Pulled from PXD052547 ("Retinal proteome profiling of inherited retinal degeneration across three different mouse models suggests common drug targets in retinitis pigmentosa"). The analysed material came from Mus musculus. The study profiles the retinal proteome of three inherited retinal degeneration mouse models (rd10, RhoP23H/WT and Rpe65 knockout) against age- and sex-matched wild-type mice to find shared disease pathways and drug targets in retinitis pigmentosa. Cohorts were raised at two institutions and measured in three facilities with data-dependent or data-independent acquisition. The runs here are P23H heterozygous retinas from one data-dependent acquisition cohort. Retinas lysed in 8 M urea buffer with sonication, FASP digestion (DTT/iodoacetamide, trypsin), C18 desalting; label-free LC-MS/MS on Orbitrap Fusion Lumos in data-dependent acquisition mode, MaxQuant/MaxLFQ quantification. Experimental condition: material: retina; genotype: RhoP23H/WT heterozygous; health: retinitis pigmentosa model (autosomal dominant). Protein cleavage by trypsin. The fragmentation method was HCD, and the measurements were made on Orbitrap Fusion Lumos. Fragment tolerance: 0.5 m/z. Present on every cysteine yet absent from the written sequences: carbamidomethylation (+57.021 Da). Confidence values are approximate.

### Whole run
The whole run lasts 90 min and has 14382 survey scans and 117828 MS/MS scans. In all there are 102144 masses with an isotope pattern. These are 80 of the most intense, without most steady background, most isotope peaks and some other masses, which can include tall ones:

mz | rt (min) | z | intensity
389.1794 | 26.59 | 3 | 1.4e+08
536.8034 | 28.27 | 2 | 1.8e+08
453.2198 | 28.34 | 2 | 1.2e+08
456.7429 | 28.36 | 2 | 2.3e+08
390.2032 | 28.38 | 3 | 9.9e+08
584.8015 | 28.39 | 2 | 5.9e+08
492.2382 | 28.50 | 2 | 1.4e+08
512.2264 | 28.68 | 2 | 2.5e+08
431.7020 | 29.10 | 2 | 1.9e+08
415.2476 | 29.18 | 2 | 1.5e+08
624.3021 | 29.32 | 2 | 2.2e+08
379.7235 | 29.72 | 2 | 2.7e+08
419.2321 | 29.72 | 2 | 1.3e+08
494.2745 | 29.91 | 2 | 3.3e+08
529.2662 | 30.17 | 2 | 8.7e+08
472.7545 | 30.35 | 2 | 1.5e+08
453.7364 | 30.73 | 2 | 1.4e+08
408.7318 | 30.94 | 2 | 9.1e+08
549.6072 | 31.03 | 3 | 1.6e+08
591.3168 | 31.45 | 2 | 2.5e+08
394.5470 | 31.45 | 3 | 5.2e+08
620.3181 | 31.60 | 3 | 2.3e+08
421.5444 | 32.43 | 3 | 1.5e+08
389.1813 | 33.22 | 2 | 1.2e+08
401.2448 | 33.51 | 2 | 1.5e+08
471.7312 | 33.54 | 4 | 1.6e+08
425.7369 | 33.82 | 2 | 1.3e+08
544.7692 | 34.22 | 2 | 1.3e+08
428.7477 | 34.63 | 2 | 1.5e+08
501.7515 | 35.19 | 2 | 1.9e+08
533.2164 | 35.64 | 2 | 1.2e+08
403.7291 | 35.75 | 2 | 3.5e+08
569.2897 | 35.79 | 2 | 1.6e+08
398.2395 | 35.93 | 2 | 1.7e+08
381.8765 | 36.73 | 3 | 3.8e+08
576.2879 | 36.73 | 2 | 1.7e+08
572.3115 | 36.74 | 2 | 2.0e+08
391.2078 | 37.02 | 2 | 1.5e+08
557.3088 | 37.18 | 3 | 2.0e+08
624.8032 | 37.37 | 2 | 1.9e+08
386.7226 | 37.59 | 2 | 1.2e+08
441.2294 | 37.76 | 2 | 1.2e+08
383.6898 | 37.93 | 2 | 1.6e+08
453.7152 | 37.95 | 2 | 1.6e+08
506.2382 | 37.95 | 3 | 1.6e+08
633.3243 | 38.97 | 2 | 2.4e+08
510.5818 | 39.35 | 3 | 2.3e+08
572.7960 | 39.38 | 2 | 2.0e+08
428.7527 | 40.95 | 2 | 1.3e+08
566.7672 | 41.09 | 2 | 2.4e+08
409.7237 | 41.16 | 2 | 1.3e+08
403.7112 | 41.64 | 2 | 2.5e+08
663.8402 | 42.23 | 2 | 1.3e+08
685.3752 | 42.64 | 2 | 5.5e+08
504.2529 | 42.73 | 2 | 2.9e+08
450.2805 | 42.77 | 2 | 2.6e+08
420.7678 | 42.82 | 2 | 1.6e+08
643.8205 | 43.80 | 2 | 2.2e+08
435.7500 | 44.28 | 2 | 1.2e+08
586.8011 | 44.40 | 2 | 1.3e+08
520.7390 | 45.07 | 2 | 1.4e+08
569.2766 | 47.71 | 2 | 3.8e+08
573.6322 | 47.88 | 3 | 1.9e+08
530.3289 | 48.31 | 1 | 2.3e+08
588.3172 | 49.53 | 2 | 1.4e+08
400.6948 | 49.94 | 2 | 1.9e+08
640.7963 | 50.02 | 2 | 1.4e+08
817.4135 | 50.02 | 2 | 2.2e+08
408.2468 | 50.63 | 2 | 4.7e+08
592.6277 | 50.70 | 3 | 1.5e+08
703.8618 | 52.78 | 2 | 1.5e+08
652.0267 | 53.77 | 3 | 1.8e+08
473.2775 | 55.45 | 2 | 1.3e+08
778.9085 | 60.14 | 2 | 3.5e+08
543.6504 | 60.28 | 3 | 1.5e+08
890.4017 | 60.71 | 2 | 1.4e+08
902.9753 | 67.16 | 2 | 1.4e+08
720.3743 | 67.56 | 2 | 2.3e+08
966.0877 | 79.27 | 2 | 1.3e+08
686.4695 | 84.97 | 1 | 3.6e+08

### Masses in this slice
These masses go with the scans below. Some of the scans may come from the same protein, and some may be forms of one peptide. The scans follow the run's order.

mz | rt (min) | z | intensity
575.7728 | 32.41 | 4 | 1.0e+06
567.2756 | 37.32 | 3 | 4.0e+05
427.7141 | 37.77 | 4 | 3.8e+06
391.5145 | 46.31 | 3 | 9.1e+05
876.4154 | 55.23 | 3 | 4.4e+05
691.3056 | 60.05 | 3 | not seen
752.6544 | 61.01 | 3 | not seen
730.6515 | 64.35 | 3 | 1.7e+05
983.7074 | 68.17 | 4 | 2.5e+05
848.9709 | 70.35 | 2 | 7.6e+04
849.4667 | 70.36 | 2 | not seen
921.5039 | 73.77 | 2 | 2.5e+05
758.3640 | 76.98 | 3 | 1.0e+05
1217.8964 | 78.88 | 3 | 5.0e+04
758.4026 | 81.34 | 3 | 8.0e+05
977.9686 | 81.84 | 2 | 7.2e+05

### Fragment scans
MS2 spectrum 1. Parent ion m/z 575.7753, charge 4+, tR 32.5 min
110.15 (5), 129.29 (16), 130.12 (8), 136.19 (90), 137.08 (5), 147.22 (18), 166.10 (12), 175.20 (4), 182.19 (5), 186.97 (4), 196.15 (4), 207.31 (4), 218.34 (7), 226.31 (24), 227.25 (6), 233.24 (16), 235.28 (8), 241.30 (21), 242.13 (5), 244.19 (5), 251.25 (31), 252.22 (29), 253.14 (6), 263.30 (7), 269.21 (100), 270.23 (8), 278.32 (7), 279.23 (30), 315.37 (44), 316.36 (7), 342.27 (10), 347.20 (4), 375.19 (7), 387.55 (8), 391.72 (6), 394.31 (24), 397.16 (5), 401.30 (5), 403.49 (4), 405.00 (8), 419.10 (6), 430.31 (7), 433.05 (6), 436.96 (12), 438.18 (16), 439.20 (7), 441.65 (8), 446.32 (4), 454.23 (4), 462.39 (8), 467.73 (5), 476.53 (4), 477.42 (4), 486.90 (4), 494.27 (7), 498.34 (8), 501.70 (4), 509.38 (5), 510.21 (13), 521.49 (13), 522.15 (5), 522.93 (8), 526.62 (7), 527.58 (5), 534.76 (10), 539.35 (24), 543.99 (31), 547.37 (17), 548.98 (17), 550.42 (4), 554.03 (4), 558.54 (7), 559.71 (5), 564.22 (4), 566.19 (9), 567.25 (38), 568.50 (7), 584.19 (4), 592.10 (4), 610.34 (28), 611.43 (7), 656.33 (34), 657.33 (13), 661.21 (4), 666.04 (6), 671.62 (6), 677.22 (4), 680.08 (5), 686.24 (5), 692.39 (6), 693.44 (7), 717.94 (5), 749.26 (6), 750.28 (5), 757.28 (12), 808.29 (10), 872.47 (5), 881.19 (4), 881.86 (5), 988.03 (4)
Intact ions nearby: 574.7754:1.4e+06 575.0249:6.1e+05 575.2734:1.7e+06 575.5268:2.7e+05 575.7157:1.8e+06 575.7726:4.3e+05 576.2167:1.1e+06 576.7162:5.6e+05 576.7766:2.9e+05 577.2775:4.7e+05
Best candidate: QEEGLHAGTM[Oxidation]LTTLTAQDPDR, possible, 40%
Protein: Cadherin-2 (Cdh2, P15116), if the peptide is right
Assigned peaks:
| m/z | ion |
|---|---|
| 110.15 | Imm-H |
| 175.20 | y1 |
| 279.23 | b5++ |
| 539.35 | b5-H2O |

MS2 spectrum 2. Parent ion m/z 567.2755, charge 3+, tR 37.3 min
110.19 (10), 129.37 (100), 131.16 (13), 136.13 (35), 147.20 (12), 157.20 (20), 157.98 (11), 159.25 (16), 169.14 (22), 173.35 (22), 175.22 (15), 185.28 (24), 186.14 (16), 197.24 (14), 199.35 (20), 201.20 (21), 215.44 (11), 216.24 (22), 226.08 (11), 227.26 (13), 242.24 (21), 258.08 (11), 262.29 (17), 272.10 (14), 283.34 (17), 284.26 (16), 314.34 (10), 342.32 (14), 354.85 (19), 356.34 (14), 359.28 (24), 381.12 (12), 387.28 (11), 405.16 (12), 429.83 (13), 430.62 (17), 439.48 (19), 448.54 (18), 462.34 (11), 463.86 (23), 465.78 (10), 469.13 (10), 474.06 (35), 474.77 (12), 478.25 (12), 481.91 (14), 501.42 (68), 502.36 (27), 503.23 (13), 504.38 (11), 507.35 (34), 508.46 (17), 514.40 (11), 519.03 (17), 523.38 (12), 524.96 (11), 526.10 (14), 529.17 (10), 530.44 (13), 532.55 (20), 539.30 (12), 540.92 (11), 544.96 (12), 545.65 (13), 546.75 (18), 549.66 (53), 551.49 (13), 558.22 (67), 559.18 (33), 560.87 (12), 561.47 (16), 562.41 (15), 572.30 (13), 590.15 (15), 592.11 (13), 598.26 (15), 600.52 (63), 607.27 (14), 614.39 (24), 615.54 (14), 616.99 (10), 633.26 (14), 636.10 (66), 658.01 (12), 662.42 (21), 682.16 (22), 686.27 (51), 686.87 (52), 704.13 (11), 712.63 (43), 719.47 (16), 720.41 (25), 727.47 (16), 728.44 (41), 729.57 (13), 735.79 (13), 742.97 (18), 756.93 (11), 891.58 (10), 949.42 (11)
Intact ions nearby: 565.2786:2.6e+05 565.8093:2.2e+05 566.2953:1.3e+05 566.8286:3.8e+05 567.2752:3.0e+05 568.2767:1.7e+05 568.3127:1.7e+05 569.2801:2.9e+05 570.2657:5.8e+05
Best candidate: AGSITAWSAQHQAESR, confident, 99%
Protein: RIKEN cDNA B630019K06 gene (B630019K06Rik, Q7TNS5)
Assigned peaks:
| m/z | ion |
|---|---|
| 110.19 | Imm-H |
| 129.37 | b2 |
| 159.25 | Imm-W |
| 175.22 | y1 |
| 216.24 | b3 |
| 262.29 | y2 |
| 462.34 | y4 |
| 463.86 | y8++ |
| 501.42 | b6 |
| 502.36 | b6 isotope |
| 507.35 | y9++ |
| 600.52 | y10++ |
| 636.10 | y11++ |
| 686.27 | y12++ |
| 727.47 | y6 |
| 742.97 | y13++ |

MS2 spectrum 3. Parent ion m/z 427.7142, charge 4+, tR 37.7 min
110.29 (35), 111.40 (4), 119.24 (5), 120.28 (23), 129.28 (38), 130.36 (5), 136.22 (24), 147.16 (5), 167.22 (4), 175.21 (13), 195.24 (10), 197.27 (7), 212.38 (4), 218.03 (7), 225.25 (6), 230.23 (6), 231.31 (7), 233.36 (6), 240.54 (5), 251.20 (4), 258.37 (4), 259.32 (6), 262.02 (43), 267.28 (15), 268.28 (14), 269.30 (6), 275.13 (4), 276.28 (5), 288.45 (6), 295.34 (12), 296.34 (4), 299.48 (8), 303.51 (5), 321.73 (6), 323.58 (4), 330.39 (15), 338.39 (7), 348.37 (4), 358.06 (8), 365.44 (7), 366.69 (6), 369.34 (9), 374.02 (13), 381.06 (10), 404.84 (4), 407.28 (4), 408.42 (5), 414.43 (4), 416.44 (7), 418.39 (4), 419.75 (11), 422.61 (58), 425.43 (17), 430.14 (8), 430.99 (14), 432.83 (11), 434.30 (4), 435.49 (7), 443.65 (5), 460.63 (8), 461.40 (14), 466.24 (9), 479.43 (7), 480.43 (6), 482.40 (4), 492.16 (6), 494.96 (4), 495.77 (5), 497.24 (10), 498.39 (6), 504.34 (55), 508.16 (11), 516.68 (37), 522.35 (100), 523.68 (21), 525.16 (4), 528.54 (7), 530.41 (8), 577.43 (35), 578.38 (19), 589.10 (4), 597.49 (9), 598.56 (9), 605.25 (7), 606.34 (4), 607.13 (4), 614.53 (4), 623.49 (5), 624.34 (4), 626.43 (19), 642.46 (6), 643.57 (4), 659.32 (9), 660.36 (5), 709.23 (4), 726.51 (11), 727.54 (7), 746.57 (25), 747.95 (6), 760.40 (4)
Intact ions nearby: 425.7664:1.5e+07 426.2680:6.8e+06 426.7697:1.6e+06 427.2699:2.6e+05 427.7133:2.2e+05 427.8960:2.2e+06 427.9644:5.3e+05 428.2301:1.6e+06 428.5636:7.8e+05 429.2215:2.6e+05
Best candidate: EKMAEFLINNGANEK, probable, 85%
Protein: RIKEN cDNA 4933409G03 gene (4933409G03Rik, A0ABJ3HP05)
Assigned peaks:
| m/z | ion |
|---|---|
| 120.28 | Imm-F |
| 147.16 | y1 |
| 195.24 | b3++ |
| 276.28 | y2 |
| 295.34 | b5++ |
| 374.02 | y7++ |
| 425.43 | b7++ |
| 461.40 | y4 |

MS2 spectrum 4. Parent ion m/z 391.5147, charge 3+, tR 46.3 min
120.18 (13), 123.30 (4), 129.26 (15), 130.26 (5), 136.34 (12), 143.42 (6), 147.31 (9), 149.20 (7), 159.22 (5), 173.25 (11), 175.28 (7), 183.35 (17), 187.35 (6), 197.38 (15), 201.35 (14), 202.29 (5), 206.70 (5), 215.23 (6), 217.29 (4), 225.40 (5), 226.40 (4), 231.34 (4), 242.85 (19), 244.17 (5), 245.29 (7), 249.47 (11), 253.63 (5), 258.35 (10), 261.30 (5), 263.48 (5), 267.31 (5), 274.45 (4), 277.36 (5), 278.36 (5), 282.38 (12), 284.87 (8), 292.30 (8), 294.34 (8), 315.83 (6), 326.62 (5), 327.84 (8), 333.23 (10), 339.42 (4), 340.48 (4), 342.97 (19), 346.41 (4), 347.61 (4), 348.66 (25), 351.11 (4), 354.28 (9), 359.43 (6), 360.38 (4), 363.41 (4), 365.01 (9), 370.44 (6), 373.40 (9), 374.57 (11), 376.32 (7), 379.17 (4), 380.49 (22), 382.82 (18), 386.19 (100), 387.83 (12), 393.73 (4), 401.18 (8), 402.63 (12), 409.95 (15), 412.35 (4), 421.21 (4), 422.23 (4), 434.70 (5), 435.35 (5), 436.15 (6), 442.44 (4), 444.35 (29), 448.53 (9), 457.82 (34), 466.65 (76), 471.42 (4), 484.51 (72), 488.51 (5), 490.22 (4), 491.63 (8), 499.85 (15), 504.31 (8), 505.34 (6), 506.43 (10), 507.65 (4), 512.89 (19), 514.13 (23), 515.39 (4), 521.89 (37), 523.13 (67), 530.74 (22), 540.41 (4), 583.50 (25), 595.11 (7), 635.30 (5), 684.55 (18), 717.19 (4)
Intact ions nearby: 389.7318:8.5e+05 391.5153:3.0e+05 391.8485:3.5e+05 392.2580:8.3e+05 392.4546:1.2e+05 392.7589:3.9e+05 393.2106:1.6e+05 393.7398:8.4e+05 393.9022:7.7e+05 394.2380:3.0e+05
Best candidate: EGAGSSGPEEPR, possible, 40%
Protein: Bridging integrator 2 (Bin2, D3Z6Q9), if the peptide is right
Assigned peaks:
| m/z | ion |
|---|---|
| 342.97 | y6++ |
| 386.19 | y7++ |
| 401.18 | y3 |
| 499.85 | b11++ |

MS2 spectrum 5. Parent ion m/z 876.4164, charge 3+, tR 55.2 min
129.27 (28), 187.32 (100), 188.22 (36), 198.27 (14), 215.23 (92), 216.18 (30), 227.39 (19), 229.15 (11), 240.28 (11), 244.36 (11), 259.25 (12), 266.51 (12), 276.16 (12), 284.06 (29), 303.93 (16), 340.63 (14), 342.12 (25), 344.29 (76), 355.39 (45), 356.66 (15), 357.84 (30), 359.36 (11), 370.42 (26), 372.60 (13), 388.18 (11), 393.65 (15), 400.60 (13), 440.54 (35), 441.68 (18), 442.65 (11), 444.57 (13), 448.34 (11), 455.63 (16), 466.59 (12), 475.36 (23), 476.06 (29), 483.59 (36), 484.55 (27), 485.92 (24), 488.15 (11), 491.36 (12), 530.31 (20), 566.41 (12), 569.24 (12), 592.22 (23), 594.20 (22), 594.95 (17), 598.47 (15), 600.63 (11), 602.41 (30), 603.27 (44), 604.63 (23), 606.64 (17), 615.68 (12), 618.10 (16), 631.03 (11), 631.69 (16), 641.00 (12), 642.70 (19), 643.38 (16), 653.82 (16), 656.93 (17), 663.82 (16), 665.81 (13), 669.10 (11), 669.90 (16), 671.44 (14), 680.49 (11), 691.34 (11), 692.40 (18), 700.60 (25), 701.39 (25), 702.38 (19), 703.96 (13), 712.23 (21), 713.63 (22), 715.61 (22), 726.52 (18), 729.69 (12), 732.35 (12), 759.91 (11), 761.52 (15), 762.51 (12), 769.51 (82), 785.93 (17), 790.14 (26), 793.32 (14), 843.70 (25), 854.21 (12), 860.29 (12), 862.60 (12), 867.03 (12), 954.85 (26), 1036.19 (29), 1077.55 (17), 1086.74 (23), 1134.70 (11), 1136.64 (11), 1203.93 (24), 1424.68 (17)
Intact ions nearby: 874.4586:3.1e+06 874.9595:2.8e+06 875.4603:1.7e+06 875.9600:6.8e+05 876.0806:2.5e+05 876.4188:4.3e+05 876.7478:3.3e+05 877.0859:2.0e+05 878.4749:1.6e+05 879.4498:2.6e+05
Best candidate: DVELNELEPEKQPMNAADGAAAGEK picked at isotope +1, possible, 40% / DVELNELEPEKQPMN[Deamidated]AADGAAAGEK, unlikely, 20%
The extra dalton could be deamidation or an isotope peak.
Protein: Amino acid transporter heavy chain SLC3A2 (Slc3a2, P10852), if the peptide is right
Assigned peaks (best match):
| m/z | ion |
|---|---|
| 187.32 | a2 |
| 215.23 | b2 |
| 259.25 | y2-NH3 |
| 276.16 | y2 |
| 344.29 | b3 |
| 475.36 | y5 |
| 603.27 | y7 |
| 701.39 | y8-NH3 |
| 761.52 | b13++ |
| 1424.68 | b12 |

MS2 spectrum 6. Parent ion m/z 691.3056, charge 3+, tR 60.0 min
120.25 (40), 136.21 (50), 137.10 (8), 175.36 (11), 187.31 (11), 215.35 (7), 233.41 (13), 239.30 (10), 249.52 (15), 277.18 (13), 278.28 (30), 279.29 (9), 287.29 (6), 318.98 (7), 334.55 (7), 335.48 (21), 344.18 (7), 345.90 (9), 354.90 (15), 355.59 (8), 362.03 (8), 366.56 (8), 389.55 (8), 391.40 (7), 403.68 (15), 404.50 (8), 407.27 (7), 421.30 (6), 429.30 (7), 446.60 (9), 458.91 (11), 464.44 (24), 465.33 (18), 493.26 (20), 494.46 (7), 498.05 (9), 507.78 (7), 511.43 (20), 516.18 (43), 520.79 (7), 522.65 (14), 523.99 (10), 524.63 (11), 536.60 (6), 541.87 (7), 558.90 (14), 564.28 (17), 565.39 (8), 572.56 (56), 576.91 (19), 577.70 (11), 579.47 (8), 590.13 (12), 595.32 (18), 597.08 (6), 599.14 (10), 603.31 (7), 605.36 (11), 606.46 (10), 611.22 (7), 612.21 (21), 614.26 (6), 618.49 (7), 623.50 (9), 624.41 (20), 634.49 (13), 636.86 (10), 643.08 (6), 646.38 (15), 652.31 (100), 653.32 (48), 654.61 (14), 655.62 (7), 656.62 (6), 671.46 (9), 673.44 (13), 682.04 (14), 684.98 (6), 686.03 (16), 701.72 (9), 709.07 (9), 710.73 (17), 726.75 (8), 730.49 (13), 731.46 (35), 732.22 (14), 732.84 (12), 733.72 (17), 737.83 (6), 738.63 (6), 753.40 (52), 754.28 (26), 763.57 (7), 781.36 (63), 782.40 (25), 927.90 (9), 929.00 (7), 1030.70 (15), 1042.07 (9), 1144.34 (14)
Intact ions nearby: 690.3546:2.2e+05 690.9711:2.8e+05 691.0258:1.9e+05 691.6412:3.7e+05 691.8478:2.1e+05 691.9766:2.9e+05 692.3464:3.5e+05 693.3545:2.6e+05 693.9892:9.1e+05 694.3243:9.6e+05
Best candidate: THNSALEYNIFEGMECR picked at isotope +1, likely, 75% / THNSALEYN[Deamidated]IFEGMECR, unlikely, 15%
The extra dalton could be deamidation or an isotope peak.
Protein: Dihydropyrimidinase-related protein 2 (Dpysl2, O08553)
Assigned peaks (best match):
| m/z | ion |
|---|---|
| 120.25 | Imm-F |
| 136.21 | Imm-Y |
| 239.30 | b2 |
| 391.40 | y6++ |
| 458.91 | b8++ |
| 493.26 | b5-H2O |
| 494.46 | b5-H2O isotope |
| 511.43 | b5 |
| 516.18 | b9++ |
| 572.56 | b10++ |
| 595.32 | y4 |
| 624.41 | b6 |
| 636.86 | b11-H2O++ |
| 652.31 | y5 |
| 653.32 | y5 isotope |
| 710.73 | b12++ |
| 753.40 | b7 |
| 754.28 | b7 isotope |
| 781.36 | y6 |
| 782.40 | y6 isotope |

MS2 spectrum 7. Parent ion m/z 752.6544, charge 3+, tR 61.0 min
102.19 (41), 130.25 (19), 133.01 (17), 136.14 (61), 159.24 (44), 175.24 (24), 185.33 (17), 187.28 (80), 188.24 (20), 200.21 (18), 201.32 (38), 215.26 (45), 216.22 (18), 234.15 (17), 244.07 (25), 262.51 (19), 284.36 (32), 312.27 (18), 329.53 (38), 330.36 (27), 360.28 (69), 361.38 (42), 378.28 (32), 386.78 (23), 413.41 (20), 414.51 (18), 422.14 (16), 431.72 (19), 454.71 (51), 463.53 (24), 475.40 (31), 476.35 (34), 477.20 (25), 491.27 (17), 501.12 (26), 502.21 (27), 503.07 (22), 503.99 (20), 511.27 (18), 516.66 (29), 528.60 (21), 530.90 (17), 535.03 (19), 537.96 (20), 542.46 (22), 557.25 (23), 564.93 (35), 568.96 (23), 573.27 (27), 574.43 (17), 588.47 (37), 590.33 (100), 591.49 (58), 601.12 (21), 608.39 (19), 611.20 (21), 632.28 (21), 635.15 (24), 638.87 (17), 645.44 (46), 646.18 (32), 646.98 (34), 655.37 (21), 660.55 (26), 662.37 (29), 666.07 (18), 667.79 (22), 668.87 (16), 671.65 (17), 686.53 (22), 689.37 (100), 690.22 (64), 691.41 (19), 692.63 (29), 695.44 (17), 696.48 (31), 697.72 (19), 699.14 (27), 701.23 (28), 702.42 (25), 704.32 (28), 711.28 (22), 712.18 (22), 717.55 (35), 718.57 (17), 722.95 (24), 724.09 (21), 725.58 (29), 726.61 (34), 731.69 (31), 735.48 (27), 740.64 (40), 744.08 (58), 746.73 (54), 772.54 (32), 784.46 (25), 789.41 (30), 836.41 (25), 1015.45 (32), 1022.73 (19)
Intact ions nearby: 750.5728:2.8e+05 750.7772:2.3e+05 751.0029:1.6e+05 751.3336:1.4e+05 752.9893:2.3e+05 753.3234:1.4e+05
Best candidate: TLNFNEEGDAEEAM[Oxidation]VDNWR, confident, 99%
Protein: Carbonic anhydrase 2 (Ca2, P00920)
Assigned peaks:
| m/z | ion |
|---|---|
| 159.24 | Imm-W |
| 175.24 | y1 |
| 187.28 | a2 |
| 215.26 | b2 |
| 312.27 | b3-NH3 |
| 475.40 | y3 |
| 476.35 | b4 |
| 573.27 | b5-NH3 or y4-NH3 |
| 590.33 | y4 or b5 |
| 689.37 | y5 |
| 746.73 | p-H2O+++ |
| 784.46 | b14++ |
| 836.41 | y6 |

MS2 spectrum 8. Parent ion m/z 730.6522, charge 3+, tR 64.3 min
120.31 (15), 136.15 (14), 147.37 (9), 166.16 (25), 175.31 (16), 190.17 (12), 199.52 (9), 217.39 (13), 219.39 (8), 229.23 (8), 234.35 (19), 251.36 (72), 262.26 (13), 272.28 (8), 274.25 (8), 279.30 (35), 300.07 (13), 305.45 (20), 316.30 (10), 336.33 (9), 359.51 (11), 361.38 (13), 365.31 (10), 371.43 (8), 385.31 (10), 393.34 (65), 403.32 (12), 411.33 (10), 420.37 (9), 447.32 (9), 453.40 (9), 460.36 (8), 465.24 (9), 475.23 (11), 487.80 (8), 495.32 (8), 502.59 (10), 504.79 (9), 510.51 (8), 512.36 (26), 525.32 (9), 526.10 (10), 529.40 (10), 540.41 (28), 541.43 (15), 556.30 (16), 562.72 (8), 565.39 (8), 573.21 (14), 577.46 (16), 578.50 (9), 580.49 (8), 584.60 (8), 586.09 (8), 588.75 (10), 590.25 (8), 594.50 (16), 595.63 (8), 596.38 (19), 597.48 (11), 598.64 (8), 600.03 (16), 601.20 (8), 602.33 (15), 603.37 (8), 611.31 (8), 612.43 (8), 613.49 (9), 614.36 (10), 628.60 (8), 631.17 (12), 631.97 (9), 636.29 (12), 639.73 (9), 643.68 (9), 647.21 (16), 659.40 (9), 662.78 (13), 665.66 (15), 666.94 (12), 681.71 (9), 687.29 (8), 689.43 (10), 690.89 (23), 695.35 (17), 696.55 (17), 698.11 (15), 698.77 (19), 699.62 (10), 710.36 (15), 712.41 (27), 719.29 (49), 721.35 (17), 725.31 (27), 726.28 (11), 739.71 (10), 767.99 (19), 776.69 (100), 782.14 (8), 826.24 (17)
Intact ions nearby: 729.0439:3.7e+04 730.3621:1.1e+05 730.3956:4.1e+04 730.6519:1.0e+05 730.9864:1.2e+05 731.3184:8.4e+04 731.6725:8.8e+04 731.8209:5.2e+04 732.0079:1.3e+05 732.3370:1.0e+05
Best candidate: DYNFVN[Deamidated]GSCMLYEANHVR, possible, 40% / DYNFVNGSCMLYEAN[Deamidated]HVR, unlikely, 30%
Positional isomers that this scan does not fully resolve.
Protein: Trans-1,2-dihydrobenzene-1,2-diol dehydrogenase (Dhdh, Q9DBB8), if the peptide is right
Assigned peaks (best match):
| m/z | ion |
|---|---|
| 120.31 | Imm-F |
| 136.15 | Imm-Y |
| 175.31 | y1 |
| 251.36 | a2 |
| 279.30 | b2 |
| 365.31 | a3 |
| 393.34 | b3 |
| 411.33 | y3 |
| 540.41 | b4 |
| 647.21 | y10++ |
| 719.29 | y12++ |
| 776.69 | y13++ |
| 826.24 | y14++ |

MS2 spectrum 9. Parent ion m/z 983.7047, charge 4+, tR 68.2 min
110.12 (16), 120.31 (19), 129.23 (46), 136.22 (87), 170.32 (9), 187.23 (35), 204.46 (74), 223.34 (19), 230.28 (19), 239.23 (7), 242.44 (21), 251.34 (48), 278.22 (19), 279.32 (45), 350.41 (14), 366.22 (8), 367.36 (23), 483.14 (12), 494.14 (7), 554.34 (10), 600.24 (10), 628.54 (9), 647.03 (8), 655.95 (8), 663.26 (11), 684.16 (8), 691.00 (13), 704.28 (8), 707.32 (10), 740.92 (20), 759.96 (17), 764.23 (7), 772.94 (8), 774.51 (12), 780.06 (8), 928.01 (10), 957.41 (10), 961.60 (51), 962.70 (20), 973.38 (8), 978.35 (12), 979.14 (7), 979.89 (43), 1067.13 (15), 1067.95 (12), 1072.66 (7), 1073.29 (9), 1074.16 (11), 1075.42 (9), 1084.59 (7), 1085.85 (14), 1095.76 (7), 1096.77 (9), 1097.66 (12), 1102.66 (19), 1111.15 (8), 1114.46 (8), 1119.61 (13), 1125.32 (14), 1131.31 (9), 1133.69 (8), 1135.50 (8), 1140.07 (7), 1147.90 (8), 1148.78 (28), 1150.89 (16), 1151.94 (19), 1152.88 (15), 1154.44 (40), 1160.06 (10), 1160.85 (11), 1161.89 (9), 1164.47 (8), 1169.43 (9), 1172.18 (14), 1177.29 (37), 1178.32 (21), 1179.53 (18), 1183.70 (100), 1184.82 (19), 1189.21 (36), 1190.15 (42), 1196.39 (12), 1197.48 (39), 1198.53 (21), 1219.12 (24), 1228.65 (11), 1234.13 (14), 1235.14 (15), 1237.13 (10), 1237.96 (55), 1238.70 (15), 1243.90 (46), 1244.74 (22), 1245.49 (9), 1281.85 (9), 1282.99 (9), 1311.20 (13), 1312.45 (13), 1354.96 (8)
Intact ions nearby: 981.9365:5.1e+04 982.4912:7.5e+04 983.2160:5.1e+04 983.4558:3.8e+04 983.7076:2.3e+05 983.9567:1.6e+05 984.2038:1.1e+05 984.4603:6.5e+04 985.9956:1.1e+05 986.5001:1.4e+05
Best candidate: DYFGAHTYELLTKPGEFIHTNWTGHGGSVSSSSYNA picked at isotope +1, likely, 80%
Protein: 6-phosphogluconate dehydrogenase, decarboxylating (Pgd, Q9DCD0), if the peptide is right
Assigned peaks:
| m/z | ion |
|---|---|
| 110.12 | Imm-H |
| 120.31 | Imm-F |
| 136.22 | Imm-Y |
| 187.23 | y2-NH3 |
| 204.46 | y2 |
| 251.34 | a2 |
| 279.32 | b2 |
| 367.36 | y3 |
| 554.34 | b5 |
| 628.54 | y6 |
| 655.95 | b11++ or y14++ |
| 1073.29 | b29+++ |
| 1084.59 | b9 |
| 1119.61 | y21++ |
| 1131.31 | b31+++ |
| 1189.21 | b33+++ |
| 1311.20 | y25++ or b22++ |

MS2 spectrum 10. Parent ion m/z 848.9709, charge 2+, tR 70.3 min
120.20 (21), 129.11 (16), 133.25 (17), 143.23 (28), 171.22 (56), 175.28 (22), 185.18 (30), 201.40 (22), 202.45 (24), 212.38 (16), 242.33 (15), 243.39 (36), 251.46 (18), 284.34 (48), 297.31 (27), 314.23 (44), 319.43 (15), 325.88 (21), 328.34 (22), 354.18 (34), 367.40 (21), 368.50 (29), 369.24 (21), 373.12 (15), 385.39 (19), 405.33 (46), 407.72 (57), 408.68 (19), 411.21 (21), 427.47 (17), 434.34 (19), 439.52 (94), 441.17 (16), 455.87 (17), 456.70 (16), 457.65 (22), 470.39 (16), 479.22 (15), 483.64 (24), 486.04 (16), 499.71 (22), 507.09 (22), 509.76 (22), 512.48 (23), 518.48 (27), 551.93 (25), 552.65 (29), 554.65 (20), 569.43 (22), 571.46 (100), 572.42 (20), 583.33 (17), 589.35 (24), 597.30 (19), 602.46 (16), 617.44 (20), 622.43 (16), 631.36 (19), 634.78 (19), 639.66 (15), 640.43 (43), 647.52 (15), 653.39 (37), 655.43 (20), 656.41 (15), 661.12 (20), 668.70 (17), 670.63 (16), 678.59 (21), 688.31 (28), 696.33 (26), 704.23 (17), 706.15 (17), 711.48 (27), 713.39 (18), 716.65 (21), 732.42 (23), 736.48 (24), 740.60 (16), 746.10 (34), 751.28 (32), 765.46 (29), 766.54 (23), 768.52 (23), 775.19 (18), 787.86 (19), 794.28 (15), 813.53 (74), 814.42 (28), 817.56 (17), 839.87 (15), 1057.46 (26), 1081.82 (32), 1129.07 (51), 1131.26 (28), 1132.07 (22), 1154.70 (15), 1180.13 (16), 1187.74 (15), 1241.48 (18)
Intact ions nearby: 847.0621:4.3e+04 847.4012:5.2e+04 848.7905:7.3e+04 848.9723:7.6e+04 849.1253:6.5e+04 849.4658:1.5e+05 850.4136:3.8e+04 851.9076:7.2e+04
Best candidate: QGQAALAQLQAVLTER, confident, 99%
Protein: Tubulin-specific chaperone C (Tbcc, Q8VCN9)
Assigned peaks:
| m/z | ion |
|---|---|
| 175.28 | y1 |
| 297.31 | b3-NH3 |
| 314.23 | b3 |
| 367.40 | b4-H2O |
| 385.39 | b4 |
| 405.33 | y3 |
| 518.48 | y4 |
| 569.43 | b6 |
| 617.44 | y5 |
| 622.43 | b7-H2O |
| 640.43 | b7 |
| 688.31 | y6 |
| 768.52 | b8 |
| 1129.07 | y10 |

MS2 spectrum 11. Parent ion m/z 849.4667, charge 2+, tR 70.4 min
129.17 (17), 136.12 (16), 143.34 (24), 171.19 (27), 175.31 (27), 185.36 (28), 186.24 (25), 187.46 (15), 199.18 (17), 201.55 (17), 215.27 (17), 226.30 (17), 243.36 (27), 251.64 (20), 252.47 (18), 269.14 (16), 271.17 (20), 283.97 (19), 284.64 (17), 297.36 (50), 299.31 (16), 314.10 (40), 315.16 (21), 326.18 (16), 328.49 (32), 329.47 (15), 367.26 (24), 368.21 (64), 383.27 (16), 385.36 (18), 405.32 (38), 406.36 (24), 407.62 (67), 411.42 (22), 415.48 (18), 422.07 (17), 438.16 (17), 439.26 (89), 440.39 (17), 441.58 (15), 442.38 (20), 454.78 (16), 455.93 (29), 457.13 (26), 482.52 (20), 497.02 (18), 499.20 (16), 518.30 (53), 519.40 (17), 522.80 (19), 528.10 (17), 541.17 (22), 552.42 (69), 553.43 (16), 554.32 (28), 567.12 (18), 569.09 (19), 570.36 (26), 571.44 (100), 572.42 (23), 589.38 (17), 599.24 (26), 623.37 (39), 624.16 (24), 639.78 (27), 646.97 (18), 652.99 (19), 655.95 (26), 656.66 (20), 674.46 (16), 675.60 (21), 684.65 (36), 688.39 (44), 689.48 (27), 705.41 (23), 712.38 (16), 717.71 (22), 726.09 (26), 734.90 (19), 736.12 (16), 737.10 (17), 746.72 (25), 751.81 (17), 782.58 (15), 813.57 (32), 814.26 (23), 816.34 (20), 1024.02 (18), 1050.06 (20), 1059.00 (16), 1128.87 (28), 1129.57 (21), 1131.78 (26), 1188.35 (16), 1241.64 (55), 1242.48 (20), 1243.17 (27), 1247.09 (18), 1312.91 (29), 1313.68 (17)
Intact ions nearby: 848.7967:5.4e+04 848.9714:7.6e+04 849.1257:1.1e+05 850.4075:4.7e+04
Compared with scan 10, this peptide measures about 0.99 Da heavier. Shared peaks include that scan's b3, b4, y1, y3, y4 and y6.
Best candidate: QGQAALAQ[Deamidated]LQAVLTER, possible, 50% / QGQAALAQLQAVLTER picked at isotope +1, unlikely, 30%
Protein: Tubulin-specific chaperone C (Tbcc, Q8VCN9), if the peptide is right
Assigned peaks (best match):
| m/z | ion |
|---|---|
| 175.31 | y1 |
| 314.10 | b3 |
| 367.26 | b4-H2O |
| 368.21 | b4-NH3 |
| 385.36 | b4 |
| 405.32 | y3 |
| 438.16 | b5-H2O |
| 439.26 | b5-NH3 |
| 440.39 | b5-NH3 isotope |
| 518.30 | y4 |
| 519.40 | y4 isotope |
| 552.42 | b6-NH3 |
| 553.43 | b6-NH3 isotope |
| 623.37 | b7-NH3 |
| 688.39 | y6 |
| 816.34 | y7 |
| 1129.57 | y10 |

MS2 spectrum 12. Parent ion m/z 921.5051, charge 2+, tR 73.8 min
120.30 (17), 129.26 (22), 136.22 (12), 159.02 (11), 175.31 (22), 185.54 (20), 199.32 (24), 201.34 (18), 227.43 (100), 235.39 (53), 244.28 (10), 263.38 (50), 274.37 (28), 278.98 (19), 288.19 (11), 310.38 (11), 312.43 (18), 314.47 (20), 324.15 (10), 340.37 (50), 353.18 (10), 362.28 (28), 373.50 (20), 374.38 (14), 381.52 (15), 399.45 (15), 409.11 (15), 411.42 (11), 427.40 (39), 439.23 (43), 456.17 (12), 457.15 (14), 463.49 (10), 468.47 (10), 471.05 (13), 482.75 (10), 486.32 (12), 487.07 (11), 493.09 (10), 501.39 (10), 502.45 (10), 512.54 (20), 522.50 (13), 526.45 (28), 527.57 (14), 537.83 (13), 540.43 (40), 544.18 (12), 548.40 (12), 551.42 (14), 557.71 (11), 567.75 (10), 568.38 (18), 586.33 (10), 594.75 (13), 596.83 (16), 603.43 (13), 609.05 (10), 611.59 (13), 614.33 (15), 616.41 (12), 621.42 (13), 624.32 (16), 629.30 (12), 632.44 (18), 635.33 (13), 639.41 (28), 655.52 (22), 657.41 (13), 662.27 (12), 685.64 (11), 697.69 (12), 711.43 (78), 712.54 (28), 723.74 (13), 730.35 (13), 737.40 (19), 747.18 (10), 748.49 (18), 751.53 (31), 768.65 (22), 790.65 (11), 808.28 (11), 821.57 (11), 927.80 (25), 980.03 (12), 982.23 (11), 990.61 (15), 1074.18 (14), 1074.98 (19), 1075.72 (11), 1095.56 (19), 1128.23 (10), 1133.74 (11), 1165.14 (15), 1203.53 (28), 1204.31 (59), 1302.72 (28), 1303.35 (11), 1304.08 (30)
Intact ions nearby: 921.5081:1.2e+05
Best candidate: LSPEIVEFSEPLQVVR, confident, 99%
Protein: Transmembrane prolyl 4-hydroxylase (P4htm, Q8BG58)
Assigned peaks:
| m/z | ion |
|---|---|
| 120.30 | Imm-F |
| 175.31 | y1 |
| 201.34 | b2 |
| 274.37 | y2 |
| 373.50 | y3 |
| 399.45 | a4 |
| 427.40 | b4 |
| 501.39 | y4 |
| 512.54 | a5 |
| 522.50 | b5-H2O |
| 540.43 | b5 |
| 611.59 | a6 |
| 621.42 | b6-H2O |
| 639.41 | b6 |
| 711.43 | y6 |
| 712.54 | y6 isotope |
| 768.65 | b7 |
| 927.80 | y8 |
| 1302.72 | y11 |

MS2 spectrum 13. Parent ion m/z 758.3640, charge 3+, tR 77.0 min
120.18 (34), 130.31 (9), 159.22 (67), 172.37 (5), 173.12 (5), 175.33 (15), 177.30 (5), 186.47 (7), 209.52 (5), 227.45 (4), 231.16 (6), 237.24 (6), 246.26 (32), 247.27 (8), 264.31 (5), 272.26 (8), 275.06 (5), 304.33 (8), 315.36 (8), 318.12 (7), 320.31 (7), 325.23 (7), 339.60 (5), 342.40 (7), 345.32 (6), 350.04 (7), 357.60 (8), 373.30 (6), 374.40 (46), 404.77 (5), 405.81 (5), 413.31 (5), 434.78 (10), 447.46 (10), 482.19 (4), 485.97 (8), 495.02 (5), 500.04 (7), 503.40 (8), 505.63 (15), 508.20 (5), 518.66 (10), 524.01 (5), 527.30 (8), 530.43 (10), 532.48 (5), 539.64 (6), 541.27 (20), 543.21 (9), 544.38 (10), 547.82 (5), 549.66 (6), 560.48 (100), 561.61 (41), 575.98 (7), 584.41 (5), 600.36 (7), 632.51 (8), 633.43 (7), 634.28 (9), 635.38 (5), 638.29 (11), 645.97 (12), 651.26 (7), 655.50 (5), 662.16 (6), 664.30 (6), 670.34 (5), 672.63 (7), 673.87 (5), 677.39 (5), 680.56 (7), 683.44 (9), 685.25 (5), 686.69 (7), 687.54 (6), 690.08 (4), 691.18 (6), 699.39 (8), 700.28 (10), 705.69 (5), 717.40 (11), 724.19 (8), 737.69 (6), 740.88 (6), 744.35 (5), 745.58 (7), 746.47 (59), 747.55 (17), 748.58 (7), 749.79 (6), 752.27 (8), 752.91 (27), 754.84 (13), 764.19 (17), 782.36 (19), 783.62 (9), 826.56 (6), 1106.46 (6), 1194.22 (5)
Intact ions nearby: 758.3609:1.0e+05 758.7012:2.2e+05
Best candidate: FGDILHVINASDDEWWQAR picked at isotope +1, possible, 55% / FGDILHVIN[Deamidated]ASDDEWWQAR, unlikely, 25%
The extra dalton could be deamidation or an isotope peak.
Protein: Disks large homolog 1 (Dlg1, Q811D0)
Assigned peaks (best match):
| m/z | ion |
|---|---|
| 120.18 | Imm-F |
| 159.22 | Imm-W |
| 175.33 | y1 |
| 177.30 | a2 |
| 246.26 | y2 |
| 320.31 | b3 |
| 374.40 | y3 |
| 505.63 | b9++ |
| 541.27 | b10++ |
| 560.48 | y4 |
| 561.61 | y4 isotope |
| 584.41 | b11++ |
| 632.51 | y10++ |
| 683.44 | b6 |
| 699.39 | b13++ |
| 746.47 | y5 |
| 747.55 | y5 isotope |
| 764.19 | b14++ |
| 782.36 | b7 |

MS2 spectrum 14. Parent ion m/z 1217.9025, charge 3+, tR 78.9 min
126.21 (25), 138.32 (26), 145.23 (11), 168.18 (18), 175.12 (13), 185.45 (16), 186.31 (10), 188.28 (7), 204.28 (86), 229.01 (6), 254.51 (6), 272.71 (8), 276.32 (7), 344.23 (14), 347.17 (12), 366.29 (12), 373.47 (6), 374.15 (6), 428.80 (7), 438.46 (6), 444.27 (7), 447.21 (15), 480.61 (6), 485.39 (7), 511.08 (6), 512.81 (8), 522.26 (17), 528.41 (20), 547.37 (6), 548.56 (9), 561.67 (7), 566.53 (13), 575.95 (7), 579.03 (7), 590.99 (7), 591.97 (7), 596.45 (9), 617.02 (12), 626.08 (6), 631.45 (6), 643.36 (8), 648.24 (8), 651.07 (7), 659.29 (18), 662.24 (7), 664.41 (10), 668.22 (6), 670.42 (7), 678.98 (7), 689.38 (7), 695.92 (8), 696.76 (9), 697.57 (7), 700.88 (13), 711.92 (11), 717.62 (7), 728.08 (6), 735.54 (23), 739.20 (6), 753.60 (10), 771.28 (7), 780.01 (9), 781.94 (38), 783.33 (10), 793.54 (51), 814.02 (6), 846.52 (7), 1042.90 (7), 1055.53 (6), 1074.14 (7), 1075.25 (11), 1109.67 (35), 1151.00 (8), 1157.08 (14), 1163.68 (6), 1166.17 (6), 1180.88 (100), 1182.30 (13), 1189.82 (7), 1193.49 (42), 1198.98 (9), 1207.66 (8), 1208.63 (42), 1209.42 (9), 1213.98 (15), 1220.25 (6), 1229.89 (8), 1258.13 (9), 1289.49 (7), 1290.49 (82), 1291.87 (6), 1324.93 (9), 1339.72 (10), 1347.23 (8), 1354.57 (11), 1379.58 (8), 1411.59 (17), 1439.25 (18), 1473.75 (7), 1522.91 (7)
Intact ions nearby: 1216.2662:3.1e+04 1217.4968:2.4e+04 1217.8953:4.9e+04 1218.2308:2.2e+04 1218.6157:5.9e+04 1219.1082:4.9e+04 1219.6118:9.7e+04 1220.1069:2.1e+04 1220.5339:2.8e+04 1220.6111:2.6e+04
Best candidate: AIVEDCSGIQFAPYTWSYPGIDKDFQDSGLDR picked at isotope +1, possible, 40%
Protein: Tubulin-specific chaperone C (Tbcc, Q8VCN9), if the peptide is right
Assigned peaks:
| m/z | ion |
|---|---|
| 175.12 | y1 |
| 185.45 | b2 |
| 528.41 | b5 |
| 547.37 | y5 |
| 590.99 | y10++ |
| 1163.68 | y10-NH3 |
| 1180.88 | y10 or y20++ |
| 1291.87 | b12 |

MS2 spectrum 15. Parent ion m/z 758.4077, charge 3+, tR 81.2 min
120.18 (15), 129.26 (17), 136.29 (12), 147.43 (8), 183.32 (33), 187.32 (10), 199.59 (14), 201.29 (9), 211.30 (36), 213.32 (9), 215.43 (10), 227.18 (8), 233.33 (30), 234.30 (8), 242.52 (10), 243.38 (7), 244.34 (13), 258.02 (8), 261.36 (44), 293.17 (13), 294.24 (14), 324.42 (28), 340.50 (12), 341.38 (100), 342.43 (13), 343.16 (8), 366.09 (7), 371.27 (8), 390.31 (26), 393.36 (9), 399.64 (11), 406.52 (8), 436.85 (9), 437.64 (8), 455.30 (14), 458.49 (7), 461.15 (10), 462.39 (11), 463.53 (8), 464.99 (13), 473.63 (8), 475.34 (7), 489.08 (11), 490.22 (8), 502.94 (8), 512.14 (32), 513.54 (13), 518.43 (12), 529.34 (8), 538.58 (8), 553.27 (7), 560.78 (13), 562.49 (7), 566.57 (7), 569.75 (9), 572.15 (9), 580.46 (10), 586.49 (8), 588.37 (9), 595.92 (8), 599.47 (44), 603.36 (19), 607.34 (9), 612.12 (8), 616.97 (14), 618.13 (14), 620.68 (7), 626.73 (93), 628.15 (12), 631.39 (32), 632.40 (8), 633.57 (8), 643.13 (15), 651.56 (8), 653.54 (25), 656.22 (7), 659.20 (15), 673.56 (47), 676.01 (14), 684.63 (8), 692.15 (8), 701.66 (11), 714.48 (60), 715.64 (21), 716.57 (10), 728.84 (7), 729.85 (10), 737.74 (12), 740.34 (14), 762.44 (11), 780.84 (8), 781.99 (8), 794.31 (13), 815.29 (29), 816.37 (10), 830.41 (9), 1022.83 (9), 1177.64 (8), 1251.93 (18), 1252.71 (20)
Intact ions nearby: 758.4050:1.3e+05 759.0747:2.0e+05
Best candidate: FLEAGIYEVPIIITDSGNPPK, confident, 99%
Protein: Cadherin-2 (Cdh2, P15116)
Assigned peaks:
| m/z | ion |
|---|---|
| 120.18 | Imm-F |
| 129.26 | y1-H2O |
| 136.29 | Imm-Y |
| 147.43 | y1 |
| 233.33 | a2 |
| 244.34 | y2 |
| 261.36 | b2 |
| 341.38 | y3 |
| 390.31 | b3 |
| 455.30 | y4 |
| 464.99 | y9++ |
| 512.14 | y5 or b9++ |
| 518.43 | b5 |
| 560.78 | b10++ |
| 599.47 | y6 |
| 616.97 | b11++ |
| 626.73 | y12++ |
| 631.39 | b6 |
| 632.40 | b6 isotope |
| 673.56 | b12++ |
| 676.01 | y13++ |
| 714.48 | y7 |
| 715.64 | y7 isotope |
| 780.84 | b14++ |
| 1022.83 | b9 |
| 1251.93 | y12 |

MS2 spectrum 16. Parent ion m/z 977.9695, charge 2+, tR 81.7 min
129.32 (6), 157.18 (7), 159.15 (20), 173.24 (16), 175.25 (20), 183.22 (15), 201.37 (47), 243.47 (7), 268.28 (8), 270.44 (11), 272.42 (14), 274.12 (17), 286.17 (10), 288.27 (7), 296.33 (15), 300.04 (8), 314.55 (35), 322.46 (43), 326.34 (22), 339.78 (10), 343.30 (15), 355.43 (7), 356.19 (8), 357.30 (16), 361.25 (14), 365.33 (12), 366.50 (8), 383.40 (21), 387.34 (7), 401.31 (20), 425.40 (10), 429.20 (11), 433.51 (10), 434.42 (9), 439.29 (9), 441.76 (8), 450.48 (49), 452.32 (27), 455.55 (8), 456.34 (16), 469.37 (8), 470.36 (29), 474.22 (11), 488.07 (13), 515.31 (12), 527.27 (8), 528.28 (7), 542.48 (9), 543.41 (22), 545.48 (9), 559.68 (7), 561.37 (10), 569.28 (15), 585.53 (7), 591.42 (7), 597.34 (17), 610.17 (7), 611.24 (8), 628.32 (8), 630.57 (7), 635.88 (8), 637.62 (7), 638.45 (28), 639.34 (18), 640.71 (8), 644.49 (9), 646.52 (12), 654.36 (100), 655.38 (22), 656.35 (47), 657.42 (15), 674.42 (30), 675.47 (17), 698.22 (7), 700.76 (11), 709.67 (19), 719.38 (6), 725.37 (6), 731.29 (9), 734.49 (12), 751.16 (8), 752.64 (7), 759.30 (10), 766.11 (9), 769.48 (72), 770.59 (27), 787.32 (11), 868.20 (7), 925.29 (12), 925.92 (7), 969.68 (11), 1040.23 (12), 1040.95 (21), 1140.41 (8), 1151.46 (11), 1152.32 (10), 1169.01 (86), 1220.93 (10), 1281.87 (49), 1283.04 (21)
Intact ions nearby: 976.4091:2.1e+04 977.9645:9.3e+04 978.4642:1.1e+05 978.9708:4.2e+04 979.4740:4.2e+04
Best candidate: EALSSWLQDGVDGFQFR, confident, 99%
Protein: Amino acid transporter heavy chain SLC3A2 (Slc3a2, P10852)
Assigned peaks:
| m/z | ion |
|---|---|
| 159.15 | Imm-W |
| 173.24 | a2 |
| 175.25 | y1 |
| 183.22 | b2-H2O |
| 201.37 | b2 |
| 296.33 | b3-H2O |
| 314.55 | b3 |
| 322.46 | y2 |
| 383.40 | b4-H2O |
| 401.31 | b4 |
| 433.51 | y3-NH3 |
| 450.48 | y3 |
| 470.36 | b5-H2O |
| 597.34 | y4 |
| 637.62 | y5-NH3 |
| 646.52 | a6 |
| 654.36 | y5 |
| 655.38 | y5 isotope |
| 656.35 | b6-H2O |
| 657.42 | b6-H2O isotope |
| 674.42 | b6 |
| 675.47 | b6 isotope |
| 752.64 | y6-NH3 |
| 769.48 | y6 |
| 770.59 | y6 isotope |
| 1169.01 | y10 |
| 1281.87 | y11 |
| 1283.04 | y11 isotope |

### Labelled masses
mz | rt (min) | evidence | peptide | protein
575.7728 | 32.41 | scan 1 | QEEGLHAGTM[Oxidation]LTTLTAQDPDR (only a guess) | Cdh2, if the peptide is right
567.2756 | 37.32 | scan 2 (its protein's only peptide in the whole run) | AGSITAWSAQHQAESR | RIKEN cDNA B630019K06 gene (Q7TNS5) (rests on one peptide)
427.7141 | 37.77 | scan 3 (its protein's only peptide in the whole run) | EKMAEFLINNGANEK | RIKEN cDNA 4933409G03 gene (A0ABJ3HP05) (rests on one peptide)
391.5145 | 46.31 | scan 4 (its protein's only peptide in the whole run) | EGAGSSGPEEPR (only a guess) | Bin2, if the peptide is right (rests on one peptide)
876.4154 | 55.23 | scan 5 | DVELNELEPEKQPMNAADGAAAGEK picked at isotope +1 (only a guess) | Slc3a2, if the peptide is right
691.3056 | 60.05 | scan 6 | THNSALEYNIFEGMECR picked at isotope +1 (uncertain) | Dpysl2
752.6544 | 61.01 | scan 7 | TLNFNEEGDAEEAM[Oxidation]VDNWR | Ca2
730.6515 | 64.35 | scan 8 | DYNFVN[Deamidated]GSCMLYEANHVR (only a guess) | Dhdh, if the peptide is right
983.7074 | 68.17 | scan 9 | DYFGAHTYELLTKPGEFIHTNWTGHGGSVSSSSYNA picked at isotope +1 (uncertain) | Pgd, if the peptide is right
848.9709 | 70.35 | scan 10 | QGQAALAQLQAVLTER | Tbcc
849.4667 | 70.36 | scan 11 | QGQAALAQ[Deamidated]LQAVLTER (uncertain) | Tbcc, if the peptide is right
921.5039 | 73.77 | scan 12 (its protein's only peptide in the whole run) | LSPEIVEFSEPLQVVR | P4htm (rests on one peptide)
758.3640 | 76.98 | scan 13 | FGDILHVINASDDEWWQAR picked at isotope +1 (uncertain) | Dlg1
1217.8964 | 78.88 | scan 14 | AIVEDCSGIQFAPYTWSYPGIDKDFQDSGLDR picked at isotope +1 (only a guess) | Tbcc, if the peptide is right
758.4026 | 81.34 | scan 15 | FLEAGIYEVPIIITDSGNPPK | Cdh2
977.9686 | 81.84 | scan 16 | EALSSWLQDGVDGFQFR | Slc3a2